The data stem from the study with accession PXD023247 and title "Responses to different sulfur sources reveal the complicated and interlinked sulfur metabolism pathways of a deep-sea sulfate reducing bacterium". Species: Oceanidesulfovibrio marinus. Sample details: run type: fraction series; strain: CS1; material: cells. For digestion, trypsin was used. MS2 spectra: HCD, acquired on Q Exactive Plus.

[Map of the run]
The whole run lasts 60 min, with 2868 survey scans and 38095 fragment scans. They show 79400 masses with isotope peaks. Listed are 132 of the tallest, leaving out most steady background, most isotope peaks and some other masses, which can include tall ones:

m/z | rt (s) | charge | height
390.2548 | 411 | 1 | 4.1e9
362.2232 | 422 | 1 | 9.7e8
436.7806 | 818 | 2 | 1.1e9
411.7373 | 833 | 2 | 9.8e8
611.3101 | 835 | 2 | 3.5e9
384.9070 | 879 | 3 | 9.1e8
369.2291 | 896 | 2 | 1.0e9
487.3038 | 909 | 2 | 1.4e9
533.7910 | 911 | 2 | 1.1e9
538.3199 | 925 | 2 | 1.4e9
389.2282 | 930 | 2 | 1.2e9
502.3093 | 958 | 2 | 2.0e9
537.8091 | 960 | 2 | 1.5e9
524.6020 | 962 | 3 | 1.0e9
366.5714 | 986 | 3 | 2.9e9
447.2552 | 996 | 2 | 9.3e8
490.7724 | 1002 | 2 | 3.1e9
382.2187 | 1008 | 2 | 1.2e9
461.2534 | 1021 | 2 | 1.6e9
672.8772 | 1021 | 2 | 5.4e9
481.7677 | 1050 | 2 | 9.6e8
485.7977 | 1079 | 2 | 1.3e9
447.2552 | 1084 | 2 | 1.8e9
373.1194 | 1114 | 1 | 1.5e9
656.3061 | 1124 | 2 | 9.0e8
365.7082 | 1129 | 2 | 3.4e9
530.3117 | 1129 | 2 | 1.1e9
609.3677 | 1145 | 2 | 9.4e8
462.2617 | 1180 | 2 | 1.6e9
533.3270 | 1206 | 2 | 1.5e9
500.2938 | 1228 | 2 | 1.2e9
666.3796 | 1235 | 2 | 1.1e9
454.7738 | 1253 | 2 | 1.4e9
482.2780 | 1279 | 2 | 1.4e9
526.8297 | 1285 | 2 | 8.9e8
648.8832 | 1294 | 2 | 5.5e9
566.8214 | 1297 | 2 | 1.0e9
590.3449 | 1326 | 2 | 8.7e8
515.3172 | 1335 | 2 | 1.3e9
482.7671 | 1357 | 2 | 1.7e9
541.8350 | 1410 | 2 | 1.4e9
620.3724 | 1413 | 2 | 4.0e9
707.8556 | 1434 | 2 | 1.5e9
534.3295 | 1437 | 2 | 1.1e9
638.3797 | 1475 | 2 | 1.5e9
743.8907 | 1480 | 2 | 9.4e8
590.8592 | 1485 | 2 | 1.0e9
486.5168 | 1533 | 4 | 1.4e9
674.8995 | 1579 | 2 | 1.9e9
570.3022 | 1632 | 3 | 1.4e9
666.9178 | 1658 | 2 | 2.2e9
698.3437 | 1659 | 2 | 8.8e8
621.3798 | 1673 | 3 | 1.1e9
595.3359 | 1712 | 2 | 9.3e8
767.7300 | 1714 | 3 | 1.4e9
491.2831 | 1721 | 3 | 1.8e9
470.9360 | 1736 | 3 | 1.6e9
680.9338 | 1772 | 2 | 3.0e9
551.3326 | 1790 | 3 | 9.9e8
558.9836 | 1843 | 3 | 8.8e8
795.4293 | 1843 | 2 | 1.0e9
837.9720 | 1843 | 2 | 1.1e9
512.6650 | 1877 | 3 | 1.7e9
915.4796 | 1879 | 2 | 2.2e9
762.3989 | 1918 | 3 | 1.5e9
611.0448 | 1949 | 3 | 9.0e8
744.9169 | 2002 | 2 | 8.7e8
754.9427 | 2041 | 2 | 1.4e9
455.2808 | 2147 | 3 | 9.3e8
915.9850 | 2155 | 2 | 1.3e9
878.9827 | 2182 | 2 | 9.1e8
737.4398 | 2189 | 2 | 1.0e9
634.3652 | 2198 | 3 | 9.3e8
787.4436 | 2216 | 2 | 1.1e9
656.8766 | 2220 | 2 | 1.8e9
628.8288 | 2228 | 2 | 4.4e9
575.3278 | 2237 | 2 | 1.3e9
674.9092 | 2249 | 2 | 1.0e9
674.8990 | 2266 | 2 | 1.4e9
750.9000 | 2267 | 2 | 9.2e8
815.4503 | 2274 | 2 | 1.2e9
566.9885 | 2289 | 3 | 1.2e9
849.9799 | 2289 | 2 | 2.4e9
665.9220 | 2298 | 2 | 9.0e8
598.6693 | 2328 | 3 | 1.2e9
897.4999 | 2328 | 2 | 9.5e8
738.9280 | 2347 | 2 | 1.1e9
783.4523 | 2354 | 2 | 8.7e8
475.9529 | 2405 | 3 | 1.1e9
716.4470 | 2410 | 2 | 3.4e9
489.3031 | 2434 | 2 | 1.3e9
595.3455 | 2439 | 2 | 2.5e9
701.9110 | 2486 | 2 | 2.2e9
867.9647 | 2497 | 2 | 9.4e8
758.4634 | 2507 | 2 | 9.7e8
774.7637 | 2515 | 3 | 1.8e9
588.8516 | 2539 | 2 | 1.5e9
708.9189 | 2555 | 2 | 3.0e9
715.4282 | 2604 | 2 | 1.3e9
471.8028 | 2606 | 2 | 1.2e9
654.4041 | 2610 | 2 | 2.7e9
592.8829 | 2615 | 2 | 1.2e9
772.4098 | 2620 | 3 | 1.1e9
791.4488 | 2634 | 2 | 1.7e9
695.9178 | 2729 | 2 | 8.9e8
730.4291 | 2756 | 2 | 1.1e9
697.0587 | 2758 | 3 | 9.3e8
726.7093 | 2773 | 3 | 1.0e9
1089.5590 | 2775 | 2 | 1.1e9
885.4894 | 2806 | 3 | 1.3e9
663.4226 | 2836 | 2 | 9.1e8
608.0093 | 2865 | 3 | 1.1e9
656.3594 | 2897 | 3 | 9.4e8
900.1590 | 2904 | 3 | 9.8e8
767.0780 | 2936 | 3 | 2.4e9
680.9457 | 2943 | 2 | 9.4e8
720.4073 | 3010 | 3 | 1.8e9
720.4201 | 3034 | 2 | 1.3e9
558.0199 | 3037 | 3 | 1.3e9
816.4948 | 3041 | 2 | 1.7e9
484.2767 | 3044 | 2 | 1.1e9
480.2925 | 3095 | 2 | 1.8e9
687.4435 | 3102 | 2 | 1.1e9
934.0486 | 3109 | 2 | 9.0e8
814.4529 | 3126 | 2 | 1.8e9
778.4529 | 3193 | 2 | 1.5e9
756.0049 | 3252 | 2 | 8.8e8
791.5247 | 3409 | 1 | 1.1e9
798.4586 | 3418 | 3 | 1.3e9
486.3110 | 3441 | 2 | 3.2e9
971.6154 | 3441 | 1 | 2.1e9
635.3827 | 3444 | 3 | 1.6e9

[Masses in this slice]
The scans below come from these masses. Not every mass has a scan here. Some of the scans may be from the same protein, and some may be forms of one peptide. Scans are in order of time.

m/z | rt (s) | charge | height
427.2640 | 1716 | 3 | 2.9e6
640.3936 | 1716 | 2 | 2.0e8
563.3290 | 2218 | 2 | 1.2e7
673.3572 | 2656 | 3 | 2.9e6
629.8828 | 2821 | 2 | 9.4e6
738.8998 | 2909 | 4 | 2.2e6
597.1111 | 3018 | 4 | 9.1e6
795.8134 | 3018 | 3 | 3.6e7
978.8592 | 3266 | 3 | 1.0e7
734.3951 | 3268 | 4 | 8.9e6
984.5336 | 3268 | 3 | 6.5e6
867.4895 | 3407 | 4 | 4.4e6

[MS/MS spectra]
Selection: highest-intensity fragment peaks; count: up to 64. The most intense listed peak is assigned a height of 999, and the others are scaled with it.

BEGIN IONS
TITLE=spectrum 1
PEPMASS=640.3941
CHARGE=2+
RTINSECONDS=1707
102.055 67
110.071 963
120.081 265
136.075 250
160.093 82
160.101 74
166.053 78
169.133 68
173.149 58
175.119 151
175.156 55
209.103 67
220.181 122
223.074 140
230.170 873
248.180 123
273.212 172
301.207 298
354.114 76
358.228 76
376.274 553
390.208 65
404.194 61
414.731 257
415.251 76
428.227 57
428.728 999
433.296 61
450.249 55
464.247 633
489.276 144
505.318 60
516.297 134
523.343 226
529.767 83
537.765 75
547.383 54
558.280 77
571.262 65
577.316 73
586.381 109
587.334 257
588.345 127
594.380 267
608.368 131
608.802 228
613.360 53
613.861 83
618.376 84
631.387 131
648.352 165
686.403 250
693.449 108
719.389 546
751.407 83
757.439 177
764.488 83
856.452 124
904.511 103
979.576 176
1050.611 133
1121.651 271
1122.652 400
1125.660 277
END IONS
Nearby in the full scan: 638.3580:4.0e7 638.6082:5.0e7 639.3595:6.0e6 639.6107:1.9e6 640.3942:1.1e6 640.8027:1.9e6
Interpretation: (tmt)-AGGTAVAFK(tmt)
Confidence: 0.99
From: 3-oxoacyl-[acyl-carrier-protein] reductase (fabG, A0ABX6NDE0)
Matched peaks:
- 120.081: Imm-F
- 230.170: intact tag
- 273.212: a1
- 301.207: b1
- 358.228: b2
- 376.274: y1
- 415.251: b3
- 516.297: b4
- 523.343: y2
- 587.334: b5
- 594.380: y3
- 631.387: parent-H2O(2+)
- 686.403: b6
- 693.449: y4
- 757.439: b7
- 764.488: y5
- 904.511: b8
- 979.576: y8

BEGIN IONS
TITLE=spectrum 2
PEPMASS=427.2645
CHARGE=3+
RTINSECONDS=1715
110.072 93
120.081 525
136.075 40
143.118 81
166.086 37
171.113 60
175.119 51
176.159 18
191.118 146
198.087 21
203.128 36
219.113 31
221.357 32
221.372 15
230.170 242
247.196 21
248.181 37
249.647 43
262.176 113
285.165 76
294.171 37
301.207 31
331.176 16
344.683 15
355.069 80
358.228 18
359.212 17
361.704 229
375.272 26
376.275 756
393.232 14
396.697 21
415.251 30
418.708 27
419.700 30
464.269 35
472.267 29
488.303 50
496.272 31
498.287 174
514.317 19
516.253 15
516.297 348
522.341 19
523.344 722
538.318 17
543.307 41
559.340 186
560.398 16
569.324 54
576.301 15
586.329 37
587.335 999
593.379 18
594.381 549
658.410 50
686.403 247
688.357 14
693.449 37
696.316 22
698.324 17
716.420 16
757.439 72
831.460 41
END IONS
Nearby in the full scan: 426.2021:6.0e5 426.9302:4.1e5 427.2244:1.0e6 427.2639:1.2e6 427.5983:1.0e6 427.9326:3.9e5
The same neutral mass as scan 1, at another charge and at about the same time. The peaks in common include that scan's b4, b5, b6, b7, y1, y2, y3 and y4.
Interpretation: (tmt)-AGGTAVAFK(tmt)
Confidence: 0.99
From: 3-oxoacyl-[acyl-carrier-protein] reductase (fabG, A0ABX6NDE0)
Matched peaks:
- 120.081: Imm-F
- 143.118: internal-AV-CO
- 171.113: internal-AV
- 191.118: internal-AF-CO
- 219.113: internal-AF
- 230.170: intact tag
- 262.176: y2(2+)
- 301.207: b1
- 358.228: b2
- 376.275: y1
- 415.251: b3
- 488.303: a4
- 498.287: b4-H2O
- 516.297: b4
- 523.344: y2
- 559.340: a5
- 569.324: b5-H2O
- 587.335: b5
- 594.381: y3
- 658.410: a6
- 686.403: b6
- 693.449: y4
- 757.439: b7

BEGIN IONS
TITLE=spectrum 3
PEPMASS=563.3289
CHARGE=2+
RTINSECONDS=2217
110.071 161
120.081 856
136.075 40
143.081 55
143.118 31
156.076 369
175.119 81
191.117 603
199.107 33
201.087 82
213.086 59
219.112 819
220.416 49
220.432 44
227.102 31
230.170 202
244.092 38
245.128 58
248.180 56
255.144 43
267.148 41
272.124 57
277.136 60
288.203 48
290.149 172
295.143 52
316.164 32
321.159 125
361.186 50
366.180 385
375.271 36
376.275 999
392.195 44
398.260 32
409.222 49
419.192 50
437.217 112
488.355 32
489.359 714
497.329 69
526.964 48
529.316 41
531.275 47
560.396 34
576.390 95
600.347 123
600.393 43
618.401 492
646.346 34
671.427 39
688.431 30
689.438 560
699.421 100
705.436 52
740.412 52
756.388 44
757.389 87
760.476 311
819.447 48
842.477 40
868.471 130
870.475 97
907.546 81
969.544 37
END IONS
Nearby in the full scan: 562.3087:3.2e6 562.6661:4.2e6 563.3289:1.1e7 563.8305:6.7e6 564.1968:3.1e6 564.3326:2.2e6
Interpretation: AFFAAEIK(tmt)
Confidence: 0.99
From: 3-oxoacyl-[acyl-carrier-protein] reductase (fabG, A0ABX6NDE0)
Matched peaks:
- 120.081: Imm-F
- 143.081: internal-AA
- 191.117: a2
- 201.087: internal-AE
- 219.112: b2
- 230.170: intact tag
- 267.148: internal-FF-CO
- 272.124: internal-AAE
- 290.149: internal-FAA
- 295.143: internal-FF
- 366.180: b3
- 376.275: y1
- 409.222: a4
- 419.192: internal-FAAE
- 437.217: b4
- 489.359: y2
- 600.393: y3-H2O
- 618.401: y3
- 671.427: y4-H2O
- 689.438: y4
- 760.476: y5
- 907.546: y6

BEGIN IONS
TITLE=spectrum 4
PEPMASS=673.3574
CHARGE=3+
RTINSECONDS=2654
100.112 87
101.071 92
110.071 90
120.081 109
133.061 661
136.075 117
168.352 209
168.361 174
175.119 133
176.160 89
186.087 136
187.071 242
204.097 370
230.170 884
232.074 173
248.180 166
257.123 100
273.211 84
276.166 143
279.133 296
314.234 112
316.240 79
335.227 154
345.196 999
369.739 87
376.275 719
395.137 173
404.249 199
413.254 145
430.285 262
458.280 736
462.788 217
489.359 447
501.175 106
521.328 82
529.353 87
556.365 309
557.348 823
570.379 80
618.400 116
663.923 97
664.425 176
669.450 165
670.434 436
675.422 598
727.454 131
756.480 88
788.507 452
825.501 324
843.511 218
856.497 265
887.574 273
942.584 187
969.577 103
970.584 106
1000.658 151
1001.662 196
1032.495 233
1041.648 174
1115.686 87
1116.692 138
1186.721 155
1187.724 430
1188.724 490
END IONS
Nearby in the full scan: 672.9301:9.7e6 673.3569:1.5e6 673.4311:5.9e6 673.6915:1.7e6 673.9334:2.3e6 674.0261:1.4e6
Interpretation: (tmt)-IVNISSVVAQM(ox)GNAGQAN
Confidence: 0.90
From: 3-oxoacyl-[acyl-carrier-protein] reductase (fabG, A0ABX6NDE0)
Matched peaks:
- 101.071: Imm-Q
- 133.061: y1
- 186.087: y2-H2O
- 187.071: y2-NH3
- 204.097: y2
- 230.170: intact tag
- 556.365: b3
- 669.450: b4
- 756.480: b5
- 825.501: b6-H2O
- 843.511: b6
- 942.584: b7
- 1041.648: b8

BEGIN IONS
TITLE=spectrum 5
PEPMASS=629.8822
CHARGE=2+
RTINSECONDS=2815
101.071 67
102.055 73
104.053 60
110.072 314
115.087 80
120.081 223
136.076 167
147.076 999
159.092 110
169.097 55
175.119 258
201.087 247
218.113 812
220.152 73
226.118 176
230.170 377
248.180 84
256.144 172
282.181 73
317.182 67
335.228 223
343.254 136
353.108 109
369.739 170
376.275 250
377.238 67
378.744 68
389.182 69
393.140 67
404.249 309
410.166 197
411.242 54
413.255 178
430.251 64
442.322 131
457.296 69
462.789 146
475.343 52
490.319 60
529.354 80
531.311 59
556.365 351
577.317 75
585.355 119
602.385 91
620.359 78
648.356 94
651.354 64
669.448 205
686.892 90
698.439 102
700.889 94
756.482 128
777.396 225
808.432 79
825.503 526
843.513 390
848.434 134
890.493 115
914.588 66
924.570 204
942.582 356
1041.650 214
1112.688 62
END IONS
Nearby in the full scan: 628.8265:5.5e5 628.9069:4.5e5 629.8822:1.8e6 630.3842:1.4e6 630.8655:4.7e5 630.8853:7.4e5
Against scan 4, the neutral mass is about 759.30 Da lighter. Shared peaks include scan 4's b3, b4, b5, b6, b7 and b8.
Interpretation: (tmt)-IVNISSVVAQ
Confidence: 0.99
From: 3-oxoacyl-[acyl-carrier-protein] reductase (fabG, A0ABX6NDE0)
Matched peaks:
- 101.071: Imm-Q
- 147.076: y1
- 201.087: y2-NH3
- 218.113: y2
- 230.170: intact tag
- 317.182: y3
- 343.254: b1
- 442.322: b2
- 556.365: b3
- 669.448: b4
- 756.482: b5
- 825.503: b6-H2O
- 843.513: b6
- 914.588: a7
- 924.570: b7-H2O
- 942.582: b7
- 1041.650: b8
- 1112.688: b9

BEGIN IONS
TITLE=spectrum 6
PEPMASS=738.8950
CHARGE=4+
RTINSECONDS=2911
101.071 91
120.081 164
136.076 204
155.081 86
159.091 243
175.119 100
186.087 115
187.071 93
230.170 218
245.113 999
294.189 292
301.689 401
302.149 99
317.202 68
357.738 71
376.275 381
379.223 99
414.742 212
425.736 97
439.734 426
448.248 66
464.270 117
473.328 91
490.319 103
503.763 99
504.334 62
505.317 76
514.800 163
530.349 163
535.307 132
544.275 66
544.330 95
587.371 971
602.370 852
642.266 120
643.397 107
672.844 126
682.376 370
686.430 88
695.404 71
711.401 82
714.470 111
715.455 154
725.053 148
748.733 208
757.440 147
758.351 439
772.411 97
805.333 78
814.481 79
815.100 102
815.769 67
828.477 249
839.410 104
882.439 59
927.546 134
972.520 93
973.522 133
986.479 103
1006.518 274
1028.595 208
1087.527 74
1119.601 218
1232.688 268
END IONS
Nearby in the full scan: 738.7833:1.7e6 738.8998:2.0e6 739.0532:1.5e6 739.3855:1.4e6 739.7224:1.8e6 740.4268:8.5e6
Interpretation: (tmt)-NVTVNAVTPGFIESDM(ox)TDVLPEK(tmt) picked at isotope +2
Confidence: 0.80
Close rivals: (tmt)-NVTVNAVTP(ox)GFIESDMTDVLPEK(tmt) picked at isotope +2 (confidence 0.10)
Too few site-determining ions to place the modification firmly.
From: 3-oxoacyl-[acyl-carrier-protein] reductase (fabG, A0ABX6NDE0)
Matched peaks under the best match:
- 120.081: Imm-F
- 230.170: intact tag
- 301.689: y3(2+)
- 302.149: internal-PGF
- 376.275: y1
- 505.317: y2
- 544.275: internal-PGFIE
- 544.330: b3
- 602.370: y3
- 643.397: b4
- 715.455: y4
- 757.440: b5
- 828.477: b6
- 927.546: b7
- 1028.595: b8

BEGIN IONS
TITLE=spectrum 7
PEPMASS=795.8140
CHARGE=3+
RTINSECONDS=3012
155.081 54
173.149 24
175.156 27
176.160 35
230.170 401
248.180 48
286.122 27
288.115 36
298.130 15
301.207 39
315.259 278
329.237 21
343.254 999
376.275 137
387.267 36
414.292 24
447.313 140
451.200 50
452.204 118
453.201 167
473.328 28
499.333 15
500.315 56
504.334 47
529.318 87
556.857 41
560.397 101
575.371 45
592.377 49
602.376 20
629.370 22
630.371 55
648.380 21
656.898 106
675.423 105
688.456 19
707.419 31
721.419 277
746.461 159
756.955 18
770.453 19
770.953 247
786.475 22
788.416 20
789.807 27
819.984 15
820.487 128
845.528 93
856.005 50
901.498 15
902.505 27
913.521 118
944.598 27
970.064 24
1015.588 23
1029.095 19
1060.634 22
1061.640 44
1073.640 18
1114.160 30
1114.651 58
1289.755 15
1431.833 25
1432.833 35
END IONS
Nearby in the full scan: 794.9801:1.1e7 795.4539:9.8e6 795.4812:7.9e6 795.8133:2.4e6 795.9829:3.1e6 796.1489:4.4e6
Interpretation: (tmt)-VSK(tmt)PELAEEVVADIAK(tmt)
Confidence: 0.99
From: 3-oxoacyl-[acyl-carrier-protein] reductase (fabG, A0ABX6NDE0)
Matched peaks:
- 230.170: intact tag
- 329.237: b1
- 376.275: y1
- 387.267: b3(2+)
- 447.313: y2
- 500.315: b5(2+)
- 556.857: b6(2+)
- 560.397: y3
- 592.377: b7(2+)
- 648.380: b8-NH3(2+)
- 656.898: b8(2+)
- 675.423: y4
- 721.419: b9(2+)
- 746.461: y5
- 770.953: b10(2+)
- 789.807: parent-H2O(3+)
- 820.487: b11(2+)
- 845.528: y6
- 856.005: b12(2+)
- 913.521: b13(2+)
- 944.598: y7
- 970.064: b14(2+)
- 1029.095: y15(2+)
- 1073.640: y8

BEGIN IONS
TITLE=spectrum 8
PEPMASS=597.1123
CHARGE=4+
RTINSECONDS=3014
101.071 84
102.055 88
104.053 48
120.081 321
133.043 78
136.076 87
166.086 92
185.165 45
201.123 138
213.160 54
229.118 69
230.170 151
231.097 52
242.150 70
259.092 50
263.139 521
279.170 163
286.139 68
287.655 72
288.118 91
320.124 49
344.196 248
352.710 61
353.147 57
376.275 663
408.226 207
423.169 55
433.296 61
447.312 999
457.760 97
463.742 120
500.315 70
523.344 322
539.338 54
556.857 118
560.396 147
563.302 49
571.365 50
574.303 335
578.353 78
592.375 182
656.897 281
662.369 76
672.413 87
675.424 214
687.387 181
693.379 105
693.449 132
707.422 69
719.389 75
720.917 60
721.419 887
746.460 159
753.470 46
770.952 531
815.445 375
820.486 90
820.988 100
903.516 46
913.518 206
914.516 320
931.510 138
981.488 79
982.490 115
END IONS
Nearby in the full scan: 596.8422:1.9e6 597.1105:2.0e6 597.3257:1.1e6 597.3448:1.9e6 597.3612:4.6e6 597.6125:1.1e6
Same neutral mass as scan 7, at another charge and at about the same time. The peaks in common include that scan's b10(2+), b11(2+), b13(2+), y1, y2, y3, y4 and y5.
Interpretation: (tmt)-VSK(tmt)PELAEEVVADIAK(tmt)
Confidence: 0.99
From: 3-oxoacyl-[acyl-carrier-protein] reductase (fabG, A0ABX6NDE0)
Matched peaks:
- 102.055: Imm-E
- 201.123: internal-EV-CO
- 229.118: internal-EV
- 230.170: intact tag
- 231.097: internal-EE-CO
- 259.092: internal-EE
- 286.139: internal-VAD
- 376.275: y1
- 447.312: y2
- 500.315: b5(2+)
- 556.857: b6(2+)
- 560.396: y3
- 592.375: b7(2+)
- 656.897: b8(2+)
- 675.424: y4
- 721.419: b9(2+)
- 746.460: y5
- 770.952: b10(2+)
- 820.486: b11(2+)
- 820.988: b11(2+) isotope
- 913.518: b13(2+)

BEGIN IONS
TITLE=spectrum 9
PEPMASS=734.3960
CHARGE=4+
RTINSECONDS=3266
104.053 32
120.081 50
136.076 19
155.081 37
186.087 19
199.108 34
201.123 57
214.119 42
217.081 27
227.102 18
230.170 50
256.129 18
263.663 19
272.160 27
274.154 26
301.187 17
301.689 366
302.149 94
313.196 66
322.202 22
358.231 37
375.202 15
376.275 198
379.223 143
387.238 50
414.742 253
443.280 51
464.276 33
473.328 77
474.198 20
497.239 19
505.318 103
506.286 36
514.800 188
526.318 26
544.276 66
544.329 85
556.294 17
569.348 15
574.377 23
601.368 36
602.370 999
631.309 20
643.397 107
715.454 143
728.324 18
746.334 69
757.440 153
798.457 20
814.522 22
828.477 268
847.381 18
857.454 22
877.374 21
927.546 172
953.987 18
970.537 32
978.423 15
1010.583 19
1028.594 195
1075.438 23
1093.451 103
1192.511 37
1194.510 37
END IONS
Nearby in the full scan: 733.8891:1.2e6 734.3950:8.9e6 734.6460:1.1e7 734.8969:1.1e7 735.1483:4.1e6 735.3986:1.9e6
Interpretation: (tmt)-NVTVNAVTPGFIESDMTDVLPEK(tmt)
Confidence: 0.99
From: 3-oxoacyl-[acyl-carrier-protein] reductase (fabG, A0ABX6NDE0)
Matched peaks:
- 104.053: Imm-M
- 120.081: Imm-F
- 155.081: internal-PG
- 186.087: internal-NA
- 199.108: internal-TP
- 201.123: internal-VT
- 214.119: internal-VN
- 217.081: internal-ES
- 227.102: internal-PE
- 230.170: intact tag
- 256.129: internal-TPG
- 272.160: internal-AVT
- 301.689: y3(2+)
- 302.149: internal-PGF
- 358.231: y4(2+)
- 376.275: y1
- 443.280: b2
- 505.318: y2
- 526.318: b3-H2O
- 544.276: internal-PGFIE
- 544.329: b3
- 602.370: y3
- 631.309: internal-PGFIES
- 643.397: b4
- 715.454: y4
- 757.440: b5
- 814.522: y5
- 828.477: b6
- 927.546: b7
- 953.987: y15(2+)
- 1010.583: b8-H2O
- 1028.594: b8

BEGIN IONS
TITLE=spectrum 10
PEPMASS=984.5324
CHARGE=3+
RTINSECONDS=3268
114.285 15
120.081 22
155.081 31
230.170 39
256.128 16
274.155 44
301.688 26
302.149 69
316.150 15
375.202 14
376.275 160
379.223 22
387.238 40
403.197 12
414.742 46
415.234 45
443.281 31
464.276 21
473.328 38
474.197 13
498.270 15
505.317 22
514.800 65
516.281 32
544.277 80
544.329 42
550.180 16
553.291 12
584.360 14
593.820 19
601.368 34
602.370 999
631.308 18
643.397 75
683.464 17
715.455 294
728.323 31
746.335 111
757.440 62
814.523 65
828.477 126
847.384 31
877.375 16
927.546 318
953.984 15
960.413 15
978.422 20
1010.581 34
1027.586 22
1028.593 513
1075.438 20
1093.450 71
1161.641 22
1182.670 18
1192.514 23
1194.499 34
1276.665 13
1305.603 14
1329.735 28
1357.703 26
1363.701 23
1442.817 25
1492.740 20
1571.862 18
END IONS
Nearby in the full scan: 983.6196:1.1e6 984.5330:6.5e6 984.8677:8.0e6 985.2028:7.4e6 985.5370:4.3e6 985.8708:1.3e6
Interpretation: (tmt)-NVTVNAVTPGFIESDM(ox)TDVLPEK(tmt) picked at isotope +1
Confidence: 0.80
Close rivals: (tmt)-NVTVNAVTP(ox)GFIESDMTDVLPEK(tmt) picked at isotope +1 (confidence 0.05)
Too few site-determining ions to place the modification firmly.
From: 3-oxoacyl-[acyl-carrier-protein] reductase (fabG, A0ABX6NDE0)
Matched peaks under the best match:
- 120.081: Imm-F
- 155.081: internal-PG
- 230.170: intact tag
- 256.128: internal-TPG
- 301.688: y3(2+)
- 302.149: internal-PGF
- 316.150: internal-TDV
- 376.275: y1
- 403.197: internal-TPGF
- 415.234: internal-PGFI
- 443.281: b2
- 505.317: y2
- 544.277: internal-PGFIE
- 544.329: b3
- 584.360: y3-H2O
- 602.370: y3
- 631.308: internal-PGFIES
- 643.397: b4
- 715.455: y4
- 757.440: b5
- 814.523: y5
- 828.477: b6
- 927.546: b7
- 1010.581: b8-H2O
- 1028.593: b8
- 1182.670: b10
- 1329.735: b11
- 1442.817: b12
- 1571.862: b13

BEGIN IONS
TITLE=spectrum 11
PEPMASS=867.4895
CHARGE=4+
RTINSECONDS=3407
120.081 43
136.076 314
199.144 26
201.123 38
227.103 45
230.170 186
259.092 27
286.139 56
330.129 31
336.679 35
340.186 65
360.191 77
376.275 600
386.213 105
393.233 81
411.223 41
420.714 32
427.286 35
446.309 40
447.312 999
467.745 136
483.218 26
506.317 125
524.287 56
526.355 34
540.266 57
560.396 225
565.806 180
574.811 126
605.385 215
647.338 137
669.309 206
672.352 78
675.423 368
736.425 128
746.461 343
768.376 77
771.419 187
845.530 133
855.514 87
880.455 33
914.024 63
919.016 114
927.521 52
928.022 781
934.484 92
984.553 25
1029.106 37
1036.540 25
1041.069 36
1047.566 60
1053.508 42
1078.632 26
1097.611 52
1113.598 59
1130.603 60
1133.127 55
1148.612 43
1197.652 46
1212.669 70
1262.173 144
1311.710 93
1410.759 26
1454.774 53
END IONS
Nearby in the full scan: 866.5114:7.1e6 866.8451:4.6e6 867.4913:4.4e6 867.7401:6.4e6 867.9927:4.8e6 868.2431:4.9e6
Relative to scan 7, this peptide measures about 1081.51 Da heavier. Shared peaks include that scan's y1, y2, y3, y4, y5, y6 and y15(2+). Moved by the same mass, divided by the ion's charge: scan 7's b3(2+) to 928.022 (b12(2+) here), b5(2+) to 1041.069 (b14(2+) here), b6(2+) to 1097.611 (b15(2+) here), b7(2+) to 1133.127 (b16(2+) here), b8(2+) to 1197.652 (b17(2+) here).
Interpretation: (tmt)-EGQQVYLTYVSK(tmt)PELAEEVVADIAK(tmt)
Confidence: 0.99
From: 3-oxoacyl-[acyl-carrier-protein] reductase (fabG, A0ABX6NDE0)
Matched peaks:
- 136.076: Imm-Y
- 199.144: internal-VV
- 227.103: internal-PE
- 230.170: intact tag
- 259.092: internal-EE
- 286.139: internal-VAD
- 330.129: internal-AEE
- 340.186: internal-PEL
- 376.275: y1
- 411.223: internal-PELA
- 447.312: y2
- 540.266: internal-PELAE
- 560.396: y3
- 669.309: internal-PELAEE
- 672.352: b4
- 675.423: y4
- 746.461: y5
- 771.419: b5
- 845.530: y6
- 919.016: b12-H2O(2+)
- 928.022: b12(2+)
- 934.484: b6
- 1029.106: y15(2+)
- 1041.069: b14(2+)
- 1047.566: b7
- 1078.632: y16(2+)
- 1097.611: b15(2+)
- 1130.603: b8-H2O
- 1133.127: b16(2+)
- 1148.612: b8
- 1197.652: b17(2+)
- 1262.173: b18(2+)
- 1311.710: b19(2+)

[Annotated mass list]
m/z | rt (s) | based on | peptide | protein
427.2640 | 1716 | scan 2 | (tmt)-AGGTAVAFK(tmt) | fabG
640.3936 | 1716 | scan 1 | (tmt)-AGGTAVAFK(tmt) | fabG
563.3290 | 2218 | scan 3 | AFFAAEIK(tmt) | fabG
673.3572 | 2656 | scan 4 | (tmt)-IVNISSVVAQM(ox)GNAGQAN | fabG
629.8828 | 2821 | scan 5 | (tmt)-IVNISSVVAQ | fabG
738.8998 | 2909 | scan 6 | (tmt)-NVTVNAVTPGFIESDM(ox)TDVLPEK(tmt) picked at isotope +2 (site uncertain) | fabG
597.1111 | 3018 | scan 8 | (tmt)-VSK(tmt)PELAEEVVADIAK(tmt) | fabG
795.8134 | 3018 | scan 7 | (tmt)-VSK(tmt)PELAEEVVADIAK(tmt) | fabG
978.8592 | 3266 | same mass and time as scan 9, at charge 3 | (tmt)-NVTVNAVTPGFIESDMTDVLPEK(tmt) | fabG
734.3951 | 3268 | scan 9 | (tmt)-NVTVNAVTPGFIESDMTDVLPEK(tmt) | fabG
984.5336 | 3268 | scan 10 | (tmt)-NVTVNAVTPGFIESDM(ox)TDVLPEK(tmt) picked at isotope +1 (site uncertain) | fabG
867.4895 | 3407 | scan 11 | (tmt)-EGQQVYLTYVSK(tmt)PELAEEVVADIAK(tmt) | fabG

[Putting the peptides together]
- Scans 1, 2, 3, 4, 5, 6, 7, 8, 9, 10 and 11: 7 peptides of 3-oxoacyl-[acyl-carrier-protein] reductase (fabG, A0ABX6NDE0). These scans cover residues 28-61, 72-79, 137-154 and 177-199 of its 247 residues.